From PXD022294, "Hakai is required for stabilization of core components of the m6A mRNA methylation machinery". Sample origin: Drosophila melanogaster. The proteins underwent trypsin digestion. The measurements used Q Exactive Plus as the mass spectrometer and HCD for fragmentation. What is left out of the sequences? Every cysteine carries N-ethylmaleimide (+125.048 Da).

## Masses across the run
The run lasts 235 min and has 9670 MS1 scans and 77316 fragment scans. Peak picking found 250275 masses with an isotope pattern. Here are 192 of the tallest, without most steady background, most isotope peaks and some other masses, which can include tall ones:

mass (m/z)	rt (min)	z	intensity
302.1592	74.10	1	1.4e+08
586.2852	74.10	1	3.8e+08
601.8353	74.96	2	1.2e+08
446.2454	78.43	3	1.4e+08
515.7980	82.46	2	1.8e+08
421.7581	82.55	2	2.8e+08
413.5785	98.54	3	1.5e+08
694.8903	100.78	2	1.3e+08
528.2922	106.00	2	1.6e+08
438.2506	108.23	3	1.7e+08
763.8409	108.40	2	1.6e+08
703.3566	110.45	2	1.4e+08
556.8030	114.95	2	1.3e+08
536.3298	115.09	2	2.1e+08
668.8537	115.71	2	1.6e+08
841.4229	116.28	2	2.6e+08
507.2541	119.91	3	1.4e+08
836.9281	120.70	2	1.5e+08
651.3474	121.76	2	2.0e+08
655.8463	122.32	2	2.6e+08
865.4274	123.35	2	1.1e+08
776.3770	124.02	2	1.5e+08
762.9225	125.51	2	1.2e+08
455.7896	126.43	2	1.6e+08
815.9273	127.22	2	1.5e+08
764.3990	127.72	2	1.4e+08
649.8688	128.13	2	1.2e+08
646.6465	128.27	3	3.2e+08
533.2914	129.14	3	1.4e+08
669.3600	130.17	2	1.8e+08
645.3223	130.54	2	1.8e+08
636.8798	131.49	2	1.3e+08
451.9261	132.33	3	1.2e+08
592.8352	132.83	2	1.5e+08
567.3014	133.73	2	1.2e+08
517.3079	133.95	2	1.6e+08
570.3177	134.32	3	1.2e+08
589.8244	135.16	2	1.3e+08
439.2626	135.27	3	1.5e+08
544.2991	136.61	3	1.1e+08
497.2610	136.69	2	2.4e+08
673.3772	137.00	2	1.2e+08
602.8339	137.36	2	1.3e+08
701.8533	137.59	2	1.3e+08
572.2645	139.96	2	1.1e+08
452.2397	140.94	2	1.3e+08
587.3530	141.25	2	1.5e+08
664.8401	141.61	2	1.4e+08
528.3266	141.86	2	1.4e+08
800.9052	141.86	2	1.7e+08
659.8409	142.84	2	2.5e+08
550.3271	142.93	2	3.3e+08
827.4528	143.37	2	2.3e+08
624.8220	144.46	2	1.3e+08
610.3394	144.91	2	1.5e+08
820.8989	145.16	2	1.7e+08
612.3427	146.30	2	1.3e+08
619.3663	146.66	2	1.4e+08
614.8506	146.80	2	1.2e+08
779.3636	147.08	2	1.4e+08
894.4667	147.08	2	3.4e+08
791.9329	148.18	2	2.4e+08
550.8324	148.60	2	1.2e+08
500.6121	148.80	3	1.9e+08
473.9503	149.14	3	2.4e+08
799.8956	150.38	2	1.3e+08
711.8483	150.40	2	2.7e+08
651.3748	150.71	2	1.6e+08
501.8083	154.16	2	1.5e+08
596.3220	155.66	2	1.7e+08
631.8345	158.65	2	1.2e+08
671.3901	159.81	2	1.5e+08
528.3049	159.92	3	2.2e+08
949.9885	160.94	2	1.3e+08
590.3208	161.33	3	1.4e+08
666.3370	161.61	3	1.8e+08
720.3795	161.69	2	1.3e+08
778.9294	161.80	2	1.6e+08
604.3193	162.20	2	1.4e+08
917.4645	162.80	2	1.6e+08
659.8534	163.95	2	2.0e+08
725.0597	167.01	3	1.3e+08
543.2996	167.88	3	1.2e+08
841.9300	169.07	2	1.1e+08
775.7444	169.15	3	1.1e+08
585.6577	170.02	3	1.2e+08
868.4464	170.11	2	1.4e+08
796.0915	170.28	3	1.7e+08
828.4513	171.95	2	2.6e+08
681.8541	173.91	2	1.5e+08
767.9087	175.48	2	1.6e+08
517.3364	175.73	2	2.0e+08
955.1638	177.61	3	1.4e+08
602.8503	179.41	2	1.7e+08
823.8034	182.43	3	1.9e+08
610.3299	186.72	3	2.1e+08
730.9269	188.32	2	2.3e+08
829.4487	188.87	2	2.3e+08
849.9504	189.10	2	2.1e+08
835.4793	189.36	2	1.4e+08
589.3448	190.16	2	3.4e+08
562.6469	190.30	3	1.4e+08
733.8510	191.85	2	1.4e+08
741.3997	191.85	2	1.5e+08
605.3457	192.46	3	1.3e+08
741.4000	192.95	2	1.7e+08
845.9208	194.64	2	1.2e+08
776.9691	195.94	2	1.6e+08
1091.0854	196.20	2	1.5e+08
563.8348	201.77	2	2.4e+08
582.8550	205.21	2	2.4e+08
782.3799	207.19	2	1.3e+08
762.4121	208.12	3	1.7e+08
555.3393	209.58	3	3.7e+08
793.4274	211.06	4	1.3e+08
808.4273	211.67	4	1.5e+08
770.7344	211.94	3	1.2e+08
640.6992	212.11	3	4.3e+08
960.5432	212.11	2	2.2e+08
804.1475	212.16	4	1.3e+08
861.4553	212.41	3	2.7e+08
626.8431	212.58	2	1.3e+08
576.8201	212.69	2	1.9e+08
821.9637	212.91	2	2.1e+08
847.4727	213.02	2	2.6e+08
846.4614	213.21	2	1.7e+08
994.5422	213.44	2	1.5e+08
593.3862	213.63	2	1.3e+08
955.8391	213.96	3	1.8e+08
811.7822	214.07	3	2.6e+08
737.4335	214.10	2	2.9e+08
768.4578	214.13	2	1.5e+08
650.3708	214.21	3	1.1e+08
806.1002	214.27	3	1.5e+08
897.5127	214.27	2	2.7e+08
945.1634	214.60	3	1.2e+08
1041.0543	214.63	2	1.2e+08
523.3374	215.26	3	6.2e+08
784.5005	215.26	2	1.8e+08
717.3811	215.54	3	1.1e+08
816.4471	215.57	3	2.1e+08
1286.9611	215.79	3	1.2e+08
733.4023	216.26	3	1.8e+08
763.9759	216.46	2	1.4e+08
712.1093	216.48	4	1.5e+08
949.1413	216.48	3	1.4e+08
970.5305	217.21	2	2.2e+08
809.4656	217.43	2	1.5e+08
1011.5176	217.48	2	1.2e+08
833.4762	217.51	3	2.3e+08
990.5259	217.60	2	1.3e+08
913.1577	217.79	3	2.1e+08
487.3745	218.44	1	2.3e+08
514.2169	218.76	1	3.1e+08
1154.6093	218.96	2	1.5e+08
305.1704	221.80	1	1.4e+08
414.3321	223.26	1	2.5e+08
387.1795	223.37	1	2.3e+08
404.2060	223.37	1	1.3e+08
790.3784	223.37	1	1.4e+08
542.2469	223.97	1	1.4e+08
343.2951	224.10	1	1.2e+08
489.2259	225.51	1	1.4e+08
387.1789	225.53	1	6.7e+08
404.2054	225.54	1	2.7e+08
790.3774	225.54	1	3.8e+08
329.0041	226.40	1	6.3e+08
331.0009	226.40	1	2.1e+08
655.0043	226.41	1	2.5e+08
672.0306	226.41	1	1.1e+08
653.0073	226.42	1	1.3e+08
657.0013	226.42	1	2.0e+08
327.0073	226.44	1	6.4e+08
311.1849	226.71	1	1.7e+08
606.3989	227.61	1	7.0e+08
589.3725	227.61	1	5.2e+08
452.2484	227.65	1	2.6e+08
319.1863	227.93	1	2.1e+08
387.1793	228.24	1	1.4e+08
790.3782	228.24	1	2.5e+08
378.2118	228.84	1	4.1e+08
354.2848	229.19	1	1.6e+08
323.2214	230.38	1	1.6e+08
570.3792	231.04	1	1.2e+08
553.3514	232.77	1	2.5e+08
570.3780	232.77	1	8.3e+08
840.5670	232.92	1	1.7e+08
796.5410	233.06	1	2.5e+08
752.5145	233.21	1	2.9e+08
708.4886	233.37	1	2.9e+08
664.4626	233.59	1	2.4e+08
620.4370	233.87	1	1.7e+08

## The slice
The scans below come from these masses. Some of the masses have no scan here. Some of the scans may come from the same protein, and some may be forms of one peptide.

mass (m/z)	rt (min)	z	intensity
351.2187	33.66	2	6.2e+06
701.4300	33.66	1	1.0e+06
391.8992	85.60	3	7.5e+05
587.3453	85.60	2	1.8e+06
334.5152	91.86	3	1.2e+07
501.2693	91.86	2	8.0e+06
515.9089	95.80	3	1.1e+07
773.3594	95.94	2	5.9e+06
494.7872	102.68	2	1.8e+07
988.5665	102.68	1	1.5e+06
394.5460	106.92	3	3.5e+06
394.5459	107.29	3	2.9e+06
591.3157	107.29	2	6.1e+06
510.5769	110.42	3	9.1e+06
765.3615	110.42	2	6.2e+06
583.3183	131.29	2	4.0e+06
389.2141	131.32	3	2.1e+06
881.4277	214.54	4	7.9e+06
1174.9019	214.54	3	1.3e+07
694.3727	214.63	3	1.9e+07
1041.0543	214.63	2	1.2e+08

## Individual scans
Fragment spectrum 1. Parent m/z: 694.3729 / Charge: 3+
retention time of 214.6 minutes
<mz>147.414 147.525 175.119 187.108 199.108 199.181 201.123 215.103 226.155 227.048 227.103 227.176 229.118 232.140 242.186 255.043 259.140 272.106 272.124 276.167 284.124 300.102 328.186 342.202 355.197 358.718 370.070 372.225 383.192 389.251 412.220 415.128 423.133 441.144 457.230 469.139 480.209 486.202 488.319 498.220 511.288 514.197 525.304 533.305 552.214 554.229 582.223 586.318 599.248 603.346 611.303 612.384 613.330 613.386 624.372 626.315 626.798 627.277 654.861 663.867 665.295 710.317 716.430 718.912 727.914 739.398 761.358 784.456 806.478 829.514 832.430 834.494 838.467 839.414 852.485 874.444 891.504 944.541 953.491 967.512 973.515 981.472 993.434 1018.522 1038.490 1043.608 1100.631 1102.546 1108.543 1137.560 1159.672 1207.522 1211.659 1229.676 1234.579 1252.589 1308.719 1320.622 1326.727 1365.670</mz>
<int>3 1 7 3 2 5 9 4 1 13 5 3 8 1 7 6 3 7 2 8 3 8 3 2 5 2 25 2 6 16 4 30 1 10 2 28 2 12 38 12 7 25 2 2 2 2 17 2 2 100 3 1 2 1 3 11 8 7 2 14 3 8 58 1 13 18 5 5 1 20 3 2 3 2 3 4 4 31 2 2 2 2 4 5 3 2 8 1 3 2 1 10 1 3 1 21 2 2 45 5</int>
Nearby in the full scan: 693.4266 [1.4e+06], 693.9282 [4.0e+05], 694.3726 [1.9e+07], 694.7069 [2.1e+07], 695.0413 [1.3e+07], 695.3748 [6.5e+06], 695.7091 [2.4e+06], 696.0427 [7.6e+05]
What each peak is:
ion	m/z
y1	175.119
y2	276.167
y3	389.251
y4	488.319
y5	603.346
y6	716.430
y6²⁺	358.718
y7	829.514
y8	944.541
y9	1043.608
y10	1100.631
y11	1229.676
y12	1326.727
y12²⁺	663.867
y13²⁺	727.914
y14²⁺	784.456
y16²⁺	891.504
b2	300.102
b3	415.128
b4	514.197
b5	627.277
b8	981.472
b9	1038.490
b10	1137.560
b11	1252.589
b11²⁺	626.798
b12	1365.670
y2-NH3	259.140
y3-NH3	372.225
y5-NH3	586.318
y11-H2O	1211.659
y12-H2O	1308.719
y12-H2O²⁺	654.861
y13-H2O²⁺	718.912
b11-H2O	1234.579
a2	272.106
a4	486.202
internal DV-CO	187.108
internal PE-CO	199.108
internal LI-CO	199.181
internal DL-CO	201.123
internal DV	215.103
internal KP	226.155
internal PE	227.103
internal LI	227.176
internal DL	229.118
internal LK	242.186
internal GVD	272.124
internal PEG	284.124
internal DVL	328.186
internal DLI	342.202
internal KPE	355.197
internal PEGV	383.192
internal KPEG	412.220
internal DLID	457.230
internal PEGVD	498.220
internal PEGVDL	611.303
Best match: CADVLKPEGVDLIDVLTR
Confidence: very high
Other candidates: none in contention

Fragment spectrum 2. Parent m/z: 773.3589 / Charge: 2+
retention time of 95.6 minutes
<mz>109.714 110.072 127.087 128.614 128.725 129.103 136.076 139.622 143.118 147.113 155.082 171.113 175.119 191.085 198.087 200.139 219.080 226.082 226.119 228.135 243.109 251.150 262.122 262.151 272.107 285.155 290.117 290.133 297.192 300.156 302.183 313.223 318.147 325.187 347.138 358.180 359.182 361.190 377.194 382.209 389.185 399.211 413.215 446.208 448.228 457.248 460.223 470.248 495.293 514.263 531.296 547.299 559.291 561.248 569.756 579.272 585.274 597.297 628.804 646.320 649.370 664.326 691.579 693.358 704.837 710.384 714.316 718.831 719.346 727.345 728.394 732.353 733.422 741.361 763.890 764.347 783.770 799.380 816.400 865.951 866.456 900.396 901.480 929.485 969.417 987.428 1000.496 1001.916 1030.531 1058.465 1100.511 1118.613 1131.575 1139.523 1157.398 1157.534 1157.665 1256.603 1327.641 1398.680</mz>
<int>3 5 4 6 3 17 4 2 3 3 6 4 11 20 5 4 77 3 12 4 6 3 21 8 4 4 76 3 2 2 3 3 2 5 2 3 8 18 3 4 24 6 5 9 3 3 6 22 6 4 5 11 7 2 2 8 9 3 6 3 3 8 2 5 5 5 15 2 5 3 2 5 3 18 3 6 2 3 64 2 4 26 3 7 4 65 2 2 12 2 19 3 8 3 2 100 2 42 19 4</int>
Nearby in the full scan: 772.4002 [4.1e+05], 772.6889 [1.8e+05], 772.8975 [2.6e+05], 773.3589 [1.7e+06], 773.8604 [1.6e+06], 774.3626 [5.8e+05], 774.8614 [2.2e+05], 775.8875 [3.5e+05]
What each peak is:
ion	m/z
y1	175.119
y2	262.151
y3	399.211
y4	470.248
y5	585.274
y6	714.316
y7	900.396
y8	987.428
y9	1100.511
y10	1157.534
y10²⁺	579.272
y11	1256.603
y11²⁺	628.804
y12	1327.641
y12²⁺	664.326
y13	1398.680
b2	219.080
b3	290.117
b4	389.185
b5	446.208
b6	559.291
b7	646.320
y8-H2O	969.417
y10-H2O	1139.523
b2-CH4SO	155.082
b3-CH4SO	226.119
b3-H2O	272.107
b4-CH4SO	325.187
b5-CH4SO	382.209
b6-CH4SO	495.293
b10-H2O	1058.465
a2	191.085
a3	262.122
a4	361.190
a6	531.296
parent-CH4SO²⁺	741.361
internal AV-CO	143.118
internal AV	171.113
internal AVG	228.135
H immonium	110.072
Best match: M(ox)AAVGLSWEDAHSR
Confidence: very high
Other candidates: none in contention

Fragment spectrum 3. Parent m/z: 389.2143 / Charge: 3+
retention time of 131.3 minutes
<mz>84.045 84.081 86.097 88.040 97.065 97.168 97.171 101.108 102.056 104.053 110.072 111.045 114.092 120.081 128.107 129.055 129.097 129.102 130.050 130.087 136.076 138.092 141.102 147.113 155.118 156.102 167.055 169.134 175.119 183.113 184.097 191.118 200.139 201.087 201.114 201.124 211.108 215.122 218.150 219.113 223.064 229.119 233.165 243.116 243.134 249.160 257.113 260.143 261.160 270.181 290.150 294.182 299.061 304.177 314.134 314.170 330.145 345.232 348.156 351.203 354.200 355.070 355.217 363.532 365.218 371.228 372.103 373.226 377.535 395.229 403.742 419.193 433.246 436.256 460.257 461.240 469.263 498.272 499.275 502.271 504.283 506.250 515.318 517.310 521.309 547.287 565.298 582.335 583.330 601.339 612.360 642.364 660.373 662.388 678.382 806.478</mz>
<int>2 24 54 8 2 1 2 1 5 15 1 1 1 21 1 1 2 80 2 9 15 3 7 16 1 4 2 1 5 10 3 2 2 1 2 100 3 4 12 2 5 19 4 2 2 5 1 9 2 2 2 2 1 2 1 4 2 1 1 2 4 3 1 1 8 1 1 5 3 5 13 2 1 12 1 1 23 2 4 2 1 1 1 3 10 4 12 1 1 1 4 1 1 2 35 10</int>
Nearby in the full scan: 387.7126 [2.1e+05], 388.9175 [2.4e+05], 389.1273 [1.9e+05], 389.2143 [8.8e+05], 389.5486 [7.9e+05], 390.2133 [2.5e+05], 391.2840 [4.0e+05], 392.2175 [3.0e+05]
What each peak is:
ion	m/z
y1	147.113
y2	218.150
y3	365.218
y3²⁺	183.113
y4	436.256
y5	565.298
y6	678.382
y7	806.478
y7²⁺	403.742
y8²⁺	469.263
b2	229.119
b5	601.339
y1-H2O	129.102
y1-NH3	130.087
y2-H2O	200.139
y5-H2O	547.287
y6-H2O	660.373
y7-NH3²⁺	395.229
y8-H2O²⁺	460.257
b2-H2O	211.108
b5-H2O	583.330
a1	88.040
a2	201.124
internal AF-CO	191.118
internal EA	201.087
internal AF	219.113
internal IE	243.134
internal MK	260.143
internal AFA	290.150
internal IEA	314.170
internal EAF-H2O	330.145
internal EAF	348.156
internal KIE	371.228
internal LMK	373.226
internal EAFA	419.193
internal IEAF	461.240
internal MKIE	502.271
E-H2O immonium	84.045
K-NH3 immonium	84.081
L/I immonium	86.097
K immonium	101.108
E immonium	102.056
M immonium	104.053
F immonium	120.081
Best match: DLMKIEAFAK
Confidence: very high
Other candidates: none in contention

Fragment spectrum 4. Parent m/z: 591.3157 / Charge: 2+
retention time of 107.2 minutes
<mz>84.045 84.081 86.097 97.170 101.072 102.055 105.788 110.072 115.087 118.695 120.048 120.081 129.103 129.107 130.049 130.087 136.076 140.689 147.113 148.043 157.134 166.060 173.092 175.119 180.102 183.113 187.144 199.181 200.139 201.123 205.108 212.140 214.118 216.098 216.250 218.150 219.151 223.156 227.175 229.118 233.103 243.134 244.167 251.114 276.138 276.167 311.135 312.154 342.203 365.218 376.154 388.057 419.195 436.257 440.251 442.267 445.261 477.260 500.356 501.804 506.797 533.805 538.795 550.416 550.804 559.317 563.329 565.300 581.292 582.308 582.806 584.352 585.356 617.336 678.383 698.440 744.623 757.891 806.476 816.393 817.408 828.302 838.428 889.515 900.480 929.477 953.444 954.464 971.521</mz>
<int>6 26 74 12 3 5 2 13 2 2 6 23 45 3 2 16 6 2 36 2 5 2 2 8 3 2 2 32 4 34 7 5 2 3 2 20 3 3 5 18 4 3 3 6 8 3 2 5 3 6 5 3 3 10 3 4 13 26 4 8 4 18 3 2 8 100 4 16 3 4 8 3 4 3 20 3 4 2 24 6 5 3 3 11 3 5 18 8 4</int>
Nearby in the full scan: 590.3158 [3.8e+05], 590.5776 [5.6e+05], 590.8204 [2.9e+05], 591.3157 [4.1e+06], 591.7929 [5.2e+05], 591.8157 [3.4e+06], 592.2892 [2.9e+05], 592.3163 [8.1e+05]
Relative to scan 3, the neutral mass is about 16.00 Da heavier. Shared peaks include that scan's b2, y1, y2, y3, y4, y5, y6 and y7. Moved by the same mass, divided by the ion's charge: that scan's b5 to 617.336, y8²⁺ to 477.260.
What each peak is:
ion	m/z
y1	147.113
y2	218.150
y3	365.218
y4	436.257
y5	565.300
y6	678.383
y7	806.476
y8²⁺	477.260
y9²⁺	533.805
b2	229.118
b3	376.154
b5	617.336
b7	817.408
y1-H2O	129.103
y1-NH3	130.087
y2-H2O	200.139
y8-CH4SO	889.515
y8-CH4SO²⁺	445.261
y9-CH4SO²⁺	501.804
b3-CH4SO	312.154
b4-CH4SO	440.251
b8-CH4SO	900.480
b9-CH4SO	971.521
a2	201.123
parent-CH4SO²⁺	559.317
parent-H2O²⁺	582.308
parent-NH3²⁺	582.806
internal IE	243.134
internal M(ox)K	276.138
internal EAFA	419.195
internal KIEA	442.267
E-H2O immonium	84.045
K-NH3 immonium	84.081
L/I immonium	86.097
E immonium	102.055
F immonium	120.081
Best match: DLM(ox)KIEAFAK
Confidence: very high
Other candidates: none in contention

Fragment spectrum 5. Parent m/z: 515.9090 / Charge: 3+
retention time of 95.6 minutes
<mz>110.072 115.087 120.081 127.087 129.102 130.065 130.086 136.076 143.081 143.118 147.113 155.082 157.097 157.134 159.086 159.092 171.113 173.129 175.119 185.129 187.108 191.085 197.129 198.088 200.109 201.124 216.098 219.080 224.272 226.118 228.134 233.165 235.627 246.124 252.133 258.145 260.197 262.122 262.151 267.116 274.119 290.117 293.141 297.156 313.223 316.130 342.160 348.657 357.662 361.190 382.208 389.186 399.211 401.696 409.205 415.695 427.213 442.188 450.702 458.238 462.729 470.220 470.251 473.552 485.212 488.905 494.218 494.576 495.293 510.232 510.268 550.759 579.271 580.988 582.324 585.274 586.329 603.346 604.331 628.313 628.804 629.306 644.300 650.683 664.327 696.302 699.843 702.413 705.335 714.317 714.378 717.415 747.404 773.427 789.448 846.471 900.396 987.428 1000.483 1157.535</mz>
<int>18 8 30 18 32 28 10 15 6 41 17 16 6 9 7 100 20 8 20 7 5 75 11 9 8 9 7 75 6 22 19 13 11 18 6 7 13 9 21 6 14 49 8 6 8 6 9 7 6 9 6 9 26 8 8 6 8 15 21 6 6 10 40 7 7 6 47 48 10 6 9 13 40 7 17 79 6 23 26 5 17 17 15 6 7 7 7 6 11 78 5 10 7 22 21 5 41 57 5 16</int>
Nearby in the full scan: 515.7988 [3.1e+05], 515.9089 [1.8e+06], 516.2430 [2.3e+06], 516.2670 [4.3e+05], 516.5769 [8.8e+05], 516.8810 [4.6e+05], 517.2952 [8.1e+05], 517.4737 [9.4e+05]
The same neutral mass as scan 2, in a different charge state and at about the same time. Recurring here: scan 2's y5, y6, y7, y8, y10, y10²⁺, y11²⁺ and y12²⁺.
What each peak is:
ion	m/z
y1	175.119
y2	262.151
y3	399.211
y3²⁺	200.109
y4	470.251
y4²⁺	235.627
y5	585.274
y5²⁺	293.141
y6	714.317
y6²⁺	357.662
y7	900.396
y7²⁺	450.702
y8	987.428
y8²⁺	494.218
y9²⁺	550.759
y10	1157.535
y10²⁺	579.271
y11²⁺	628.804
y12²⁺	664.327
y13²⁺	699.843
b2	219.080
b3	290.117
b4	389.186
y6-H2O	696.302
y6-H2O²⁺	348.657
y7-NH3²⁺	442.188
y8-H2O²⁺	485.212
b2-CH4SO	155.082
b3-CH4SO	226.118
b5-CH4SO	382.208
b6-CH4SO	495.293
b7-CH4SO	582.324
b7-H2O	628.313
a2	191.085
a3	262.122
a4	361.190
parent-CH4SO³⁺	494.576
parent-NH3³⁺	510.232
internal AA-CO	115.087
internal VG-CO	129.102
internal AA	143.081
internal AV-CO	143.118
internal VG	157.097
internal AV	171.113
internal LS-CO	173.129
internal LS	201.124
internal AVG	228.134
internal SW-CO	246.124
internal GLS	258.145
internal SW	274.119
internal WE	316.130
H immonium	110.072
W immonium	159.092
y11²⁺ isotope	629.306
Best match: M(ox)AAVGLSWEDAHSR
Confidence: very high
Other candidates: none in contention

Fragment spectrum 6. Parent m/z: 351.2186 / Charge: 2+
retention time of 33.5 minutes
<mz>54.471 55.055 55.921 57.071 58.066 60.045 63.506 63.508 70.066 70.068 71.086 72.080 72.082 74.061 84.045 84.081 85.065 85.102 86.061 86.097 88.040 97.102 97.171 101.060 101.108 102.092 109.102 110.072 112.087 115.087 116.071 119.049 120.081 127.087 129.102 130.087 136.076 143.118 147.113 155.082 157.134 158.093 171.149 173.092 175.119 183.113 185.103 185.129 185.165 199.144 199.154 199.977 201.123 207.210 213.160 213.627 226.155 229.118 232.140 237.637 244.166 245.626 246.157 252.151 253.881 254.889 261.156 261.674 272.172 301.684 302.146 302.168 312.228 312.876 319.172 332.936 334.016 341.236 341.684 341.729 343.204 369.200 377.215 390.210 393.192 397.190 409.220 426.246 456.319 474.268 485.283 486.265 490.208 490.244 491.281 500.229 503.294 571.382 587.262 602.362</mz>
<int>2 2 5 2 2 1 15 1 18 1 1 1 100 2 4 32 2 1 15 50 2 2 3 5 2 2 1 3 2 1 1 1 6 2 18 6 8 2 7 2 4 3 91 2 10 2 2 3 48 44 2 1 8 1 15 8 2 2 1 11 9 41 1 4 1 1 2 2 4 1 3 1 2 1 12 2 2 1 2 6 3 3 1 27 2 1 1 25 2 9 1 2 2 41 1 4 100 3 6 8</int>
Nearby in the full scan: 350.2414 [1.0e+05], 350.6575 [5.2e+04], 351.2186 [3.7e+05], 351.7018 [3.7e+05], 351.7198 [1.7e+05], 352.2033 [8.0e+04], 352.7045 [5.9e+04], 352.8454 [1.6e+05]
What each peak is:
ion	m/z
y1	175.119
y2	232.140
y3	319.172
y4	390.210
y5	503.294
y5²⁺	252.151
y6	602.362
y6²⁺	301.684
b2	199.144
b3	312.228
y1-NH3	158.093
y3-NH3	302.146
y5-H2O	485.283
y5-NH3	486.265
a2	171.149
S immonium	60.045
V immonium	72.080
L/I immonium	86.097
R-NH3 immonium	112.087
Best match: VVLASGR
Confidence: high
Other candidates: none in contention

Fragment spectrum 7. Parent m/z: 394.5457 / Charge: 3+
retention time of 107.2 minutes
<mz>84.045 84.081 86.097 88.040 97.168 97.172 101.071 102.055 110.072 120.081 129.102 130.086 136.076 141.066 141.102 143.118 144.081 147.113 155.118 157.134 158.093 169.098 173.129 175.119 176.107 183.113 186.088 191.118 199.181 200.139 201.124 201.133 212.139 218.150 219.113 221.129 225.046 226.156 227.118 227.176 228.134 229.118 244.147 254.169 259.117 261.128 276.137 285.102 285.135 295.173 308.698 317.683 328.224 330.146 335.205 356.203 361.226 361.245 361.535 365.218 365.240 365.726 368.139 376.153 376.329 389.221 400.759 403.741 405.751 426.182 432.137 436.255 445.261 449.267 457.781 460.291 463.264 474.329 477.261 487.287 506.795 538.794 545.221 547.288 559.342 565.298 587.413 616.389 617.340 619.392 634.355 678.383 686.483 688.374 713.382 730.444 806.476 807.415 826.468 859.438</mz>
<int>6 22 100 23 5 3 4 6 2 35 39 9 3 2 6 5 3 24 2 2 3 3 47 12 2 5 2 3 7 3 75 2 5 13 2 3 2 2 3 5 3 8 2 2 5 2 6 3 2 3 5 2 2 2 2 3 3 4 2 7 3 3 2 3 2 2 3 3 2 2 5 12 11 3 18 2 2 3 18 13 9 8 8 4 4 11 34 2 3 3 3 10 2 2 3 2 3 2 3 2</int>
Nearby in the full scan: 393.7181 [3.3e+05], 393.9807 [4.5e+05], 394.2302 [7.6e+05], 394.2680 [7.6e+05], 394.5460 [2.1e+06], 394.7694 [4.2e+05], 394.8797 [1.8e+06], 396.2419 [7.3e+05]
The same neutral mass as scan 4, at another charge and at about the same time. The peaks in common include scan 4's y1, y2, y3, y4, y5, y6, y7 and y8²⁺.
What each peak is:
ion	m/z
y1	147.113
y2	218.150
y3	365.218
y3²⁺	183.113
y4	436.255
y5	565.298
y6	678.383
y7	806.476
y7²⁺	403.741
y8²⁺	477.261
y9³⁺	356.203
b2	229.118
b3	376.153
y1-H2O	129.102
y1-NH3	130.086
y2-H2O	200.139
y5-H2O	547.288
y8-CH4SO²⁺	445.261
a1	88.040
a2	201.124
internal AF-CO	191.118
internal AF	219.113
internal LM(ox)	261.128
internal M(ox)K	276.137
internal LM(ox)K	389.221
E-H2O immonium	84.045
K-NH3 immonium	84.081
L/I immonium	86.097
E immonium	102.055
F immonium	120.081
Best match: DLM(ox)KIEAFAK
Confidence: very high
Other candidates: none in contention

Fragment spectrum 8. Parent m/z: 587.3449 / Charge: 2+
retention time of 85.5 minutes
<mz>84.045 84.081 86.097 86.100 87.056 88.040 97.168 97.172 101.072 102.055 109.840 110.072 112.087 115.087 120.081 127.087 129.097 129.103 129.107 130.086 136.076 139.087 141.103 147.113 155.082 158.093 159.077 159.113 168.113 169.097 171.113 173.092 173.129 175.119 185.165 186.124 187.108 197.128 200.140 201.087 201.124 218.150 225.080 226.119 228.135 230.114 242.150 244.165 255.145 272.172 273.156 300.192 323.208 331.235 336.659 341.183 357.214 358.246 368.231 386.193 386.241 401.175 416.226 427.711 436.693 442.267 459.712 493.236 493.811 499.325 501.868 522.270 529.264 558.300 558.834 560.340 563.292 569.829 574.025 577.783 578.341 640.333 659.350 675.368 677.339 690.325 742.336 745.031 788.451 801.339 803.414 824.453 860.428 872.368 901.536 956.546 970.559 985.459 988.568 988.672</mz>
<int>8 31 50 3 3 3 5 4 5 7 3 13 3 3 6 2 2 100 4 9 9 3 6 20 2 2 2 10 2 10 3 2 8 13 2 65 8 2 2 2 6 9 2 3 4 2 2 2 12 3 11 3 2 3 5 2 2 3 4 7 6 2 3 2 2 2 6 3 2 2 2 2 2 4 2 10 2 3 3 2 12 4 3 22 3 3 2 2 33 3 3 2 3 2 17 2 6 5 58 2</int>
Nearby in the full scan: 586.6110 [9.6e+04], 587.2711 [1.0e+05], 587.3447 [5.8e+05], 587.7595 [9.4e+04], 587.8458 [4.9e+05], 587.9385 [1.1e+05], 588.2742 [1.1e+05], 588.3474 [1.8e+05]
What each peak is:
ion	m/z
y1	147.113
y2	218.150
y3	331.235
y5	560.340
y6	675.368
y7	788.451
y8	901.536
y9	988.568
y10²⁺	558.834
b2	186.124
b3	273.156
b4	386.241
b5	499.325
b9	956.546
y1-H2O	129.103
y1-NH3	130.086
y2-H2O	200.140
y2-NH3	201.124
y4-NH3	442.267
y9-H2O	970.559
b2-H2O	168.113
b2-NH3	169.097
b3-H2O	255.145
b4-H2O	368.231
a4	358.246
parent-H2O²⁺	578.341
internal TQ	230.114
internal QL	242.150
Q-NH3 immonium	84.045
K-NH3 immonium	84.081
L/I immonium	86.097
D immonium	88.040
Q immonium	101.072
Best match: GKSILDTQLAK
Confidence: very high
Other candidates: none in contention

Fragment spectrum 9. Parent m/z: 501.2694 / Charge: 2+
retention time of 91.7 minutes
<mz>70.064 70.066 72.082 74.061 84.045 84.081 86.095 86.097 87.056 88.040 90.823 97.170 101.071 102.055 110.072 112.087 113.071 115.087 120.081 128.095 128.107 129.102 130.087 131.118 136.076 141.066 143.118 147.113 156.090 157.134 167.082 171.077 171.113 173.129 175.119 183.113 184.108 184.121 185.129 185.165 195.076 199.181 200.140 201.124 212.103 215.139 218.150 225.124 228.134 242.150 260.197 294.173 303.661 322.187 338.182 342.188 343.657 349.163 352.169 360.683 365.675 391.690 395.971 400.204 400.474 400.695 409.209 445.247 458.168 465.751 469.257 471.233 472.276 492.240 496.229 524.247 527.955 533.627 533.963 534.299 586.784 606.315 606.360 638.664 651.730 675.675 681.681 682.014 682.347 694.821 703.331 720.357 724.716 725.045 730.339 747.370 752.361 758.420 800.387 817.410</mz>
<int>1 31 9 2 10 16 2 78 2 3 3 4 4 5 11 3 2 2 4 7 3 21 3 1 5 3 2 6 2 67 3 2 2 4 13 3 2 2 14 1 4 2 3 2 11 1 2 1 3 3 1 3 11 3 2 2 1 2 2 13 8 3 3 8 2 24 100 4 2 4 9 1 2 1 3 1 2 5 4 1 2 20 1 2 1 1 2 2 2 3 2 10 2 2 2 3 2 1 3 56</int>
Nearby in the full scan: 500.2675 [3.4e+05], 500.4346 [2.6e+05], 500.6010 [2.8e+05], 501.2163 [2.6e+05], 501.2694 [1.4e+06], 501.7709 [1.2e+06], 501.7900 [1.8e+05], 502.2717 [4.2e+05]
What each peak is:
ion	m/z
y1	175.119
y2	322.187
y3	469.257
y4	606.315
y4²⁺	303.661
y5	720.357
y5²⁺	360.683
y6	817.410
y6²⁺	409.209
y7²⁺	465.751
b2	185.129
y5-NH3	703.331
y5-NH3²⁺	352.169
y6-NH3	800.387
y6-NH3²⁺	400.695
a2	157.134
internal PN-CO	184.108
internal PN	212.103
internal PNH	349.163
internal PNHF	496.229
P immonium	70.066
L/I immonium	86.097
N immonium	87.056
H immonium	110.072
R-NH3 immonium	112.087
F immonium	120.081
Best match: AIPNHFFR
Confidence: very high
Other candidates: none in contention

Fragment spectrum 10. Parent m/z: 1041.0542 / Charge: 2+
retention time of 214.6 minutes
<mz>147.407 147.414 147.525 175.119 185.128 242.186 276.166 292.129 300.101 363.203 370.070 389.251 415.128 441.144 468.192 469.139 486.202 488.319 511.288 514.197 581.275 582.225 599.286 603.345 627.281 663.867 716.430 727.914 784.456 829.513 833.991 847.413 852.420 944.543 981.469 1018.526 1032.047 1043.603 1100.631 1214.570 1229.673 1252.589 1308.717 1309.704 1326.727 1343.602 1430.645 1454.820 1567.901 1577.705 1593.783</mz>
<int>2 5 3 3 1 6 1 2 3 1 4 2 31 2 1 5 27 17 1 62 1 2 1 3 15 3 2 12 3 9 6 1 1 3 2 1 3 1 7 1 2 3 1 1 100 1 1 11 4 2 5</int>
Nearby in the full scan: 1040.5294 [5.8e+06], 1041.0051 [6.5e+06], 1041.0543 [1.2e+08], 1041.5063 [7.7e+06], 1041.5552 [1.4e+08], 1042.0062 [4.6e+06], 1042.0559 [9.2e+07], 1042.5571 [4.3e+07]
Same neutral mass as scan 1, at another charge and at about the same time. Recurring here: scan 1's y8, y9, y10, y11, y12, y12²⁺, y13²⁺ and y14²⁺.
What each peak is:
ion	m/z
y1	175.119
y2	276.166
y3	389.251
y4	488.319
y5	603.345
y6	716.430
y7	829.513
y8	944.543
y9	1043.603
y10	1100.631
y11	1229.673
y12	1326.727
y12²⁺	663.867
y13	1454.820
y13²⁺	727.914
y14	1567.901
y14²⁺	784.456
y15²⁺	833.991
b2	300.101
b3	415.128
b4	514.197
b5	627.281
b8	981.469
b11	1252.589
b14	1593.783
y12-H2O	1308.717
y12-NH3	1309.704
a4	486.202
a5	599.286
parent-H2O²⁺	1032.047
internal LK	242.186
Best match: CADVLKPEGVDLIDVLTR
Confidence: very high
Other candidates: none in contention

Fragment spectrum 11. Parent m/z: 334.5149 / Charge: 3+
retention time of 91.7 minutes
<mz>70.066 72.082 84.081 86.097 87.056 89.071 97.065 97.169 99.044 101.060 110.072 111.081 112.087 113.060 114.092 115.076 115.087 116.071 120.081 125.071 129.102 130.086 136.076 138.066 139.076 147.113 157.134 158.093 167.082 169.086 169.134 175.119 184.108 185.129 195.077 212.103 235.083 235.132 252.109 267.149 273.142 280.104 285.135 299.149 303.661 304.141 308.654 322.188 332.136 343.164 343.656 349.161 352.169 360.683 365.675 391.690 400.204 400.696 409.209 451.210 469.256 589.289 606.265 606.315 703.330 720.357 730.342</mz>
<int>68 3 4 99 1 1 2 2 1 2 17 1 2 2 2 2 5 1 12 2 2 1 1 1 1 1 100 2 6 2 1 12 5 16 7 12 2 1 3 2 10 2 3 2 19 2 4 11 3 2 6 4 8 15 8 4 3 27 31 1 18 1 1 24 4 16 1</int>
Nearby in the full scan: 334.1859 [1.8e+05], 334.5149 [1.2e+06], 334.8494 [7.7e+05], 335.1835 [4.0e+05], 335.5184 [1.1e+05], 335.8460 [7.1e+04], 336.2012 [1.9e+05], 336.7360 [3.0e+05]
Same neutral mass as scan 9, at another charge and at about the same time. Shared peaks include that scan's y1, y2, y3, y4, y4²⁺, y5, y5²⁺ and y6²⁺.
What each peak is:
ion	m/z
y1	175.119
y2	322.188
y3	469.256
y3²⁺	235.132
y4	606.315
y4²⁺	303.661
y5	720.357
y5²⁺	360.683
y6²⁺	409.209
y6³⁺	273.142
b2	185.129
y1-NH3	158.093
y4-NH3	589.289
y5-NH3	703.330
y5-NH3²⁺	352.169
y6-NH3²⁺	400.696
a2	157.134
internal PN-CO	184.108
internal PN	212.103
internal NH	252.109
internal HF	285.135
internal PNH	349.161
P immonium	70.066
L/I immonium	86.097
N immonium	87.056
H immonium	110.072
R-NH3 immonium	112.087
F immonium	120.081
Best match: AIPNHFFR
Confidence: very high
Other candidates: none in contention

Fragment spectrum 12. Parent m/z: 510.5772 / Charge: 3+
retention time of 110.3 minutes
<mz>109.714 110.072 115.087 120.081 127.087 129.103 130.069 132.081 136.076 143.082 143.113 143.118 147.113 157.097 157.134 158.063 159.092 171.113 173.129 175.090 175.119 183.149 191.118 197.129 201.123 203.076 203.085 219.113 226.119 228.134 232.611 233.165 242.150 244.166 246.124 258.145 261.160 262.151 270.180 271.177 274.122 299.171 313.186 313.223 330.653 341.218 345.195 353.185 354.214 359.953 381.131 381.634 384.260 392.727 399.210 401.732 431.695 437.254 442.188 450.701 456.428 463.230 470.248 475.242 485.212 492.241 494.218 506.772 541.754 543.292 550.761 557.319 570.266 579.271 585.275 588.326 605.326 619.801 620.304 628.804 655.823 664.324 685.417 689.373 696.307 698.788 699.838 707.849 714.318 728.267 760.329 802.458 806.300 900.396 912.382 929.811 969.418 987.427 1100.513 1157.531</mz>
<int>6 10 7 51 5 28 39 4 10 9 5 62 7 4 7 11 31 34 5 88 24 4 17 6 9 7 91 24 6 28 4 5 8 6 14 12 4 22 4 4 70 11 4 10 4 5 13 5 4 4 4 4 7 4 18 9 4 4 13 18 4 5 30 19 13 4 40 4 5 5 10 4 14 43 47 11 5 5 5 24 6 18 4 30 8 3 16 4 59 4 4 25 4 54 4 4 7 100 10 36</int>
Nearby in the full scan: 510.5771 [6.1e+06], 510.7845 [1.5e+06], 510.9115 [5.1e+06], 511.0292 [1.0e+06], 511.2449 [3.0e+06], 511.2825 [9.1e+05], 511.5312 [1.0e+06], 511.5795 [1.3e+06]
Against scan 2, this peptide measures about 15.99 Da lighter. The peaks in common include scan 2's y6, y7, y8, y9, y10, y10²⁺, y11²⁺ and y12²⁺. Moved by the same mass: scan 2's b2 to 203.085, b3 to 274.122, b6 to 543.292.
What each peak is:
ion	m/z
y1	175.119
y2	262.151
y3	399.210
y4	470.248
y5	585.275
y6	714.318
y7	900.396
y7²⁺	450.701
y8	987.427
y8²⁺	494.218
y9	1100.513
y9²⁺	550.761
y10	1157.531
y10²⁺	579.271
y11²⁺	628.804
y12²⁺	664.324
y13²⁺	699.838
b2	203.085
b3	274.122
b6	543.292
y6-H2O	696.307
y7-NH3²⁺	442.188
y8-H2O	969.418
y8-H2O²⁺	485.212
y9-H2O²⁺	541.754
y10-H2O²⁺	570.266
y11-H2O²⁺	619.801
a2	175.090
a3	246.124
internal AA-CO	115.087
internal VG-CO	129.103
internal AA	143.082
internal AV-CO	143.118
internal VG	157.097
internal AV	171.113
internal LS-CO	173.129
internal LS	201.123
internal AVG	228.134
internal AAV	242.150
internal GLS	258.145
internal VGL	270.180
internal AAVG	299.171
internal AVGL	341.218
H immonium	110.072
W immonium	159.092
y11-H2O²⁺ isotope	620.304
Best match: MAAVGLSWEDAHSR
Confidence: very high
Other candidates: none in contention

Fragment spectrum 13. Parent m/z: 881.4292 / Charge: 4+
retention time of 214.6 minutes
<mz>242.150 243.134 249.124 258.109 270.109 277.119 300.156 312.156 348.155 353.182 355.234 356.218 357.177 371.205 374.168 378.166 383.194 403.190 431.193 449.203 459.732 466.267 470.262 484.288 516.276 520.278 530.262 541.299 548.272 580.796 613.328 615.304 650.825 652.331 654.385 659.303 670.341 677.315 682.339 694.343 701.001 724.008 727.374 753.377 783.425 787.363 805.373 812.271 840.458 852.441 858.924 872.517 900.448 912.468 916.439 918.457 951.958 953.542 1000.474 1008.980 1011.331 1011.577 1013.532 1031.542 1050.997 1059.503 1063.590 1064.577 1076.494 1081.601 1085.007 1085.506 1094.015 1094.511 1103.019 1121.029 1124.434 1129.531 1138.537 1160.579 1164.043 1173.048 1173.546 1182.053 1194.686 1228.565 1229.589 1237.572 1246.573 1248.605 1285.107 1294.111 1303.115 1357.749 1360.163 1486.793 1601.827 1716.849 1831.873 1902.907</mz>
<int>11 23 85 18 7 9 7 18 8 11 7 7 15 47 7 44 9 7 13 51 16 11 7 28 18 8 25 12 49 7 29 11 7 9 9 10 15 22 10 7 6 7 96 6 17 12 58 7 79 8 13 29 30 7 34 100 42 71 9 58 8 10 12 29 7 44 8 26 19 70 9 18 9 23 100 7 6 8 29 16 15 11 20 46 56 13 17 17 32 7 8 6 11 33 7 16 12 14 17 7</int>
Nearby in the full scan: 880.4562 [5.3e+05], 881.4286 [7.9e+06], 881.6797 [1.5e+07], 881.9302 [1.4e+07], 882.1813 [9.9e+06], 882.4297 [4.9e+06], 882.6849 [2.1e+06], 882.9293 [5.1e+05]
What each peak is:
ion	m/z
y3	371.205
y4	484.288
y5	613.328
y6	727.374
y7	840.458
y8	953.542
y9	1081.601
y9²⁺	541.299
y10	1194.686
y11	1357.749
y12	1486.793
y13	1601.827
y14	1716.849
y14²⁺	858.924
y15	1831.873
y15²⁺	916.439
y16	1902.907
y16²⁺	951.958
y17²⁺	1008.980
y18²⁺	1059.503
y19²⁺	1103.019
y20²⁺	1138.537
y21²⁺	1182.053
y22²⁺	1246.573
y23²⁺	1303.115
b2	249.124
b3	378.166
b4	449.203
b5	548.272
b6	677.315
b7	805.373
b8	918.457
b9	1031.542
b10	1160.579
y9-H2O	1063.590
y9-NH3	1064.577
y17-NH3²⁺	1000.474
y18-NH3²⁺	1050.997
y19-H2O²⁺	1094.015
y19-NH3²⁺	1094.511
y20-H2O²⁺	1129.531
y21-H2O²⁺	1173.048
y21-NH3²⁺	1173.546
y22-H2O²⁺	1237.572
y23-H2O²⁺	1294.111
b4-H2O	431.193
b5-H2O	530.262
b6-H2O	659.303
b7-H2O	787.363
b8-H2O	900.448
b9-H2O	1013.532
a5	520.278
internal QL	242.150
internal LE	243.134
internal EQ	258.109
internal FE	277.119
internal EAV	300.156
internal FEA	348.155
internal QLL	355.234
internal LLE	356.218
internal VEQ	357.177
internal ASTN	374.168
internal VEQL	470.262
Best match: TFEAVEQLLESASTNADDDEYLQLINEIHSK
Confidence: high
Other candidates: none in contention

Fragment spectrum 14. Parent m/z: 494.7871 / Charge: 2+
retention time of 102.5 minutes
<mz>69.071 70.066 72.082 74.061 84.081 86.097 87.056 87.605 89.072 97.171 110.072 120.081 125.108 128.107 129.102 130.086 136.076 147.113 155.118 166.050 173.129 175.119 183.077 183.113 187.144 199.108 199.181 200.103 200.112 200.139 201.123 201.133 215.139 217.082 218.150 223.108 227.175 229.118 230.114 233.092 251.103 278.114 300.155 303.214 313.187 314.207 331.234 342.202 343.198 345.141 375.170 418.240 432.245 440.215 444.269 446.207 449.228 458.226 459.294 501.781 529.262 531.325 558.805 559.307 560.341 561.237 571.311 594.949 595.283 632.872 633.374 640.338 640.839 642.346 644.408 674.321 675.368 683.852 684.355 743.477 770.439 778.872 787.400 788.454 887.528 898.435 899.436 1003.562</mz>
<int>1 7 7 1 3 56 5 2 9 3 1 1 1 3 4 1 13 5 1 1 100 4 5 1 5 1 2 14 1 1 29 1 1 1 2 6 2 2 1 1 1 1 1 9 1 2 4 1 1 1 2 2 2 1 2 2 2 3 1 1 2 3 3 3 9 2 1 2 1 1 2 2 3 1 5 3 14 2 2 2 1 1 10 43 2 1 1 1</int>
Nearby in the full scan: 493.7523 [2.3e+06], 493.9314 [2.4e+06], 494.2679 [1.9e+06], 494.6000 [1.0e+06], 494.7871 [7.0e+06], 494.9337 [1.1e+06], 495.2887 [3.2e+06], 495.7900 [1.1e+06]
Relative to scan 8, the neutral mass is about 185.12 Da lighter. Recurring here: scan 8's y1, y2, y3, y5, y6 and y7. Moved by the same mass: scan 8's b4 to 201.123 (b2 here), b5 to 314.207 (b3 here).
What each peak is:
ion	m/z
y1	147.113
y2	218.150
y3	331.234
y4	459.294
y5	560.341
y6	675.368
y7	788.454
b2	201.123
b3	314.207
y1-H2O	129.102
y1-NH3	130.086
y2-H2O	200.139
y7-H2O	770.439
b2-H2O	183.113
a2	173.129
internal IL-CO	199.181
internal DT	217.082
internal IL	227.175
internal LD	229.118
internal TQ	230.114
internal QLA	313.187
internal ILD	342.202
internal TQL	343.198
internal DTQ	345.141
internal LDTQ	458.226
T immonium	74.061
K-NH3 immonium	84.081
L/I immonium	86.097
Best match: SILDTQLAK
Confidence: very high
Other candidates: none in contention

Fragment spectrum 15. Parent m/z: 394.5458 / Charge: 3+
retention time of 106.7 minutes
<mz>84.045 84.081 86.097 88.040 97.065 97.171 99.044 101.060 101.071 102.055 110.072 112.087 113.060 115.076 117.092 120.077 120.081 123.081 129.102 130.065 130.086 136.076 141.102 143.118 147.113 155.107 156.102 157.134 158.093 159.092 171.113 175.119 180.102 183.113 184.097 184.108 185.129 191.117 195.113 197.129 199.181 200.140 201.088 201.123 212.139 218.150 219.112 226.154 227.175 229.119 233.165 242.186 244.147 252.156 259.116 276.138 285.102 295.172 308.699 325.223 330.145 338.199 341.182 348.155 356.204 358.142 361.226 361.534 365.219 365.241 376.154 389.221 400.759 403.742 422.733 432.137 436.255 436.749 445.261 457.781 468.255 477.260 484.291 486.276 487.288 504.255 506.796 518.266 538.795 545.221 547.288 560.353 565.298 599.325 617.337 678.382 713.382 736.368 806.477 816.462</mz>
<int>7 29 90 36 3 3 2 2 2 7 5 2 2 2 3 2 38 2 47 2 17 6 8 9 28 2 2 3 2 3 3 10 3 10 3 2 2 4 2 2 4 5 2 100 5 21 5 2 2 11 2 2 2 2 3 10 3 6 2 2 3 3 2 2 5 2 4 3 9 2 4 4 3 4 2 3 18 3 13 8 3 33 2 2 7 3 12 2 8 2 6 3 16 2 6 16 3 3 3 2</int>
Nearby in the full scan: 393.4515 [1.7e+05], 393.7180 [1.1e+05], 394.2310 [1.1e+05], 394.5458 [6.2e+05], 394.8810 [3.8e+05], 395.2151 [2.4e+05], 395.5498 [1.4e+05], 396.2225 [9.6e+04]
Same precursor as scan 7 and at about the same time. Shared peaks include scan 7's y3²⁺, y4, y5, y6, y7, y7²⁺, y8²⁺ and y9³⁺.
What each peak is:
ion	m/z
y1	147.113
y2	218.150
y3	365.219
y3²⁺	183.113
y4	436.255
y5	565.298
y6	678.382
y7	806.477
y7²⁺	403.742
y8²⁺	477.260
y9³⁺	356.204
b2	229.119
b3	376.154
b5	617.337
b9²⁺	518.266
y1-H2O	129.102
y1-NH3	130.086
y2-H2O	200.140
y5-H2O	547.288
y8-CH4SO²⁺	445.261
y8-H2O²⁺	468.255
b3-H2O	358.142
b5-H2O	599.325
a1	88.040
a2	201.123
internal AF-CO	191.117
internal EA	201.088
internal AF	219.112
internal KI	242.186
internal M(ox)K	276.138
internal EAF-H2O	330.145
internal EAF	348.155
internal LM(ox)K	389.221
E-H2O immonium	84.045
K-NH3 immonium	84.081
L/I immonium	86.097
E immonium	102.055
F immonium	120.081
Best match: DLM(ox)KIEAFAK
Confidence: very high
Other candidates: none in contention

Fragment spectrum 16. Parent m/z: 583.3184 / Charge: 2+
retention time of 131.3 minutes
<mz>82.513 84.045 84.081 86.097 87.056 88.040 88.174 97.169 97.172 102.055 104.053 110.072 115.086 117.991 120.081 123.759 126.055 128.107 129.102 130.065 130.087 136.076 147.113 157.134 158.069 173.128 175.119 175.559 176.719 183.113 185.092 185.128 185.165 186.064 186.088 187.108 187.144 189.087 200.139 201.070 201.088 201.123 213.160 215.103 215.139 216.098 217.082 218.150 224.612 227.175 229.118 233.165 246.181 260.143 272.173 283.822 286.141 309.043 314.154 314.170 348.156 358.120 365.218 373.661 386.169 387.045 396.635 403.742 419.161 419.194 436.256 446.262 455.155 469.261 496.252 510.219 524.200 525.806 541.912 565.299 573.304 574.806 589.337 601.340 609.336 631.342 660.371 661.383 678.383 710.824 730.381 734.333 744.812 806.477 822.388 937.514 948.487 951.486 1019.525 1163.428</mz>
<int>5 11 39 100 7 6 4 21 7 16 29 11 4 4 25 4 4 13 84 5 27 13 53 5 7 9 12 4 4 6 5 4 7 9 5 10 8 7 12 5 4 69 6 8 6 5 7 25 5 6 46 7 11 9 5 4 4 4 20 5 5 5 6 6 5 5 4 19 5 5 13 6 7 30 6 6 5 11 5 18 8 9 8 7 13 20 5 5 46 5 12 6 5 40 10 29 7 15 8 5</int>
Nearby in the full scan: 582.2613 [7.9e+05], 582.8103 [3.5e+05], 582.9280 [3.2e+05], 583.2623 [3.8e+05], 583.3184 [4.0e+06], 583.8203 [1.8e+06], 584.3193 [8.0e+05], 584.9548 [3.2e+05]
The same neutral mass as scan 3, in a different charge state and at about the same time. Shared peaks include that scan's y2, y3, y4, y5, y6, y7, y7²⁺ and y8²⁺.
What each peak is:
ion	m/z
y1	147.113
y2	218.150
y3	365.218
y4	436.256
y5	565.299
y6	678.383
y7	806.477
y7²⁺	403.742
y8	937.514
y8²⁺	469.261
y9²⁺	525.806
b2	229.118
b5	601.340
b6	730.381
b8	948.487
b9	1019.525
y1-H2O	129.102
y1-NH3	130.087
y2-H2O	200.139
y6-H2O	660.371
a1	88.040
a2	201.123
parent-NH3²⁺	574.806
internal EA	201.088
internal MK	260.143
internal IEA	314.170
internal EAF	348.156
internal EAFA	419.194
E-H2O immonium	84.045
K-NH3 immonium	84.081
L/I immonium	86.097
E immonium	102.055
M immonium	104.053
F immonium	120.081
Best match: DLMKIEAFAK
Confidence: very high
Other candidates: none in contention

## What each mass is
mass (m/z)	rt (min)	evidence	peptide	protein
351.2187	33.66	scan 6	VVLASGR	FASN1
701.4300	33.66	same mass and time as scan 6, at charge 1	VVLASGR	FASN1
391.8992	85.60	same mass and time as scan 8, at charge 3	GKSILDTQLAK	FASN1
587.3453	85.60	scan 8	GKSILDTQLAK	FASN1
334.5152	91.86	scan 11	AIPNHFFR	FASN1
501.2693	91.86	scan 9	AIPNHFFR	FASN1
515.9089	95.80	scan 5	M(ox)AAVGLSWEDAHSR	FASN1
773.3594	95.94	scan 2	M(ox)AAVGLSWEDAHSR	FASN1
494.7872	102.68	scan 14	SILDTQLAK	FASN1
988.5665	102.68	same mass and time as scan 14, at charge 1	SILDTQLAK	FASN1
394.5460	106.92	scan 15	DLM(ox)KIEAFAK	FASN1
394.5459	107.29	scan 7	DLM(ox)KIEAFAK	FASN1
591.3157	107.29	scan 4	DLM(ox)KIEAFAK	FASN1
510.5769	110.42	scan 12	MAAVGLSWEDAHSR	FASN1
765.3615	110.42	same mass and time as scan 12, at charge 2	MAAVGLSWEDAHSR	FASN1
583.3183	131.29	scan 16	DLMKIEAFAK	FASN1
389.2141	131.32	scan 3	DLMKIEAFAK	FASN1
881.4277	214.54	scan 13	TFEAVEQLLESASTNADDDEYLQLINEIHSK	FASN1
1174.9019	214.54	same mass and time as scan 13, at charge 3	TFEAVEQLLESASTNADDDEYLQLINEIHSK	FASN1
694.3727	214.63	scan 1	CADVLKPEGVDLIDVLTR	FASN1
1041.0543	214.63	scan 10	CADVLKPEGVDLIDVLTR	FASN1

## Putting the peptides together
- Scans 1, 2, 3, 4, 5, 6, 7, 8, 9, 10, 11, 12, 13, 14, 15 and 16: 8 peptides of Fatty acid synthase (FASN1, B7Z001). These scans cover residues 562-607, 649-658, 663-680, 747-757 and 760-773 of its 2540 residues.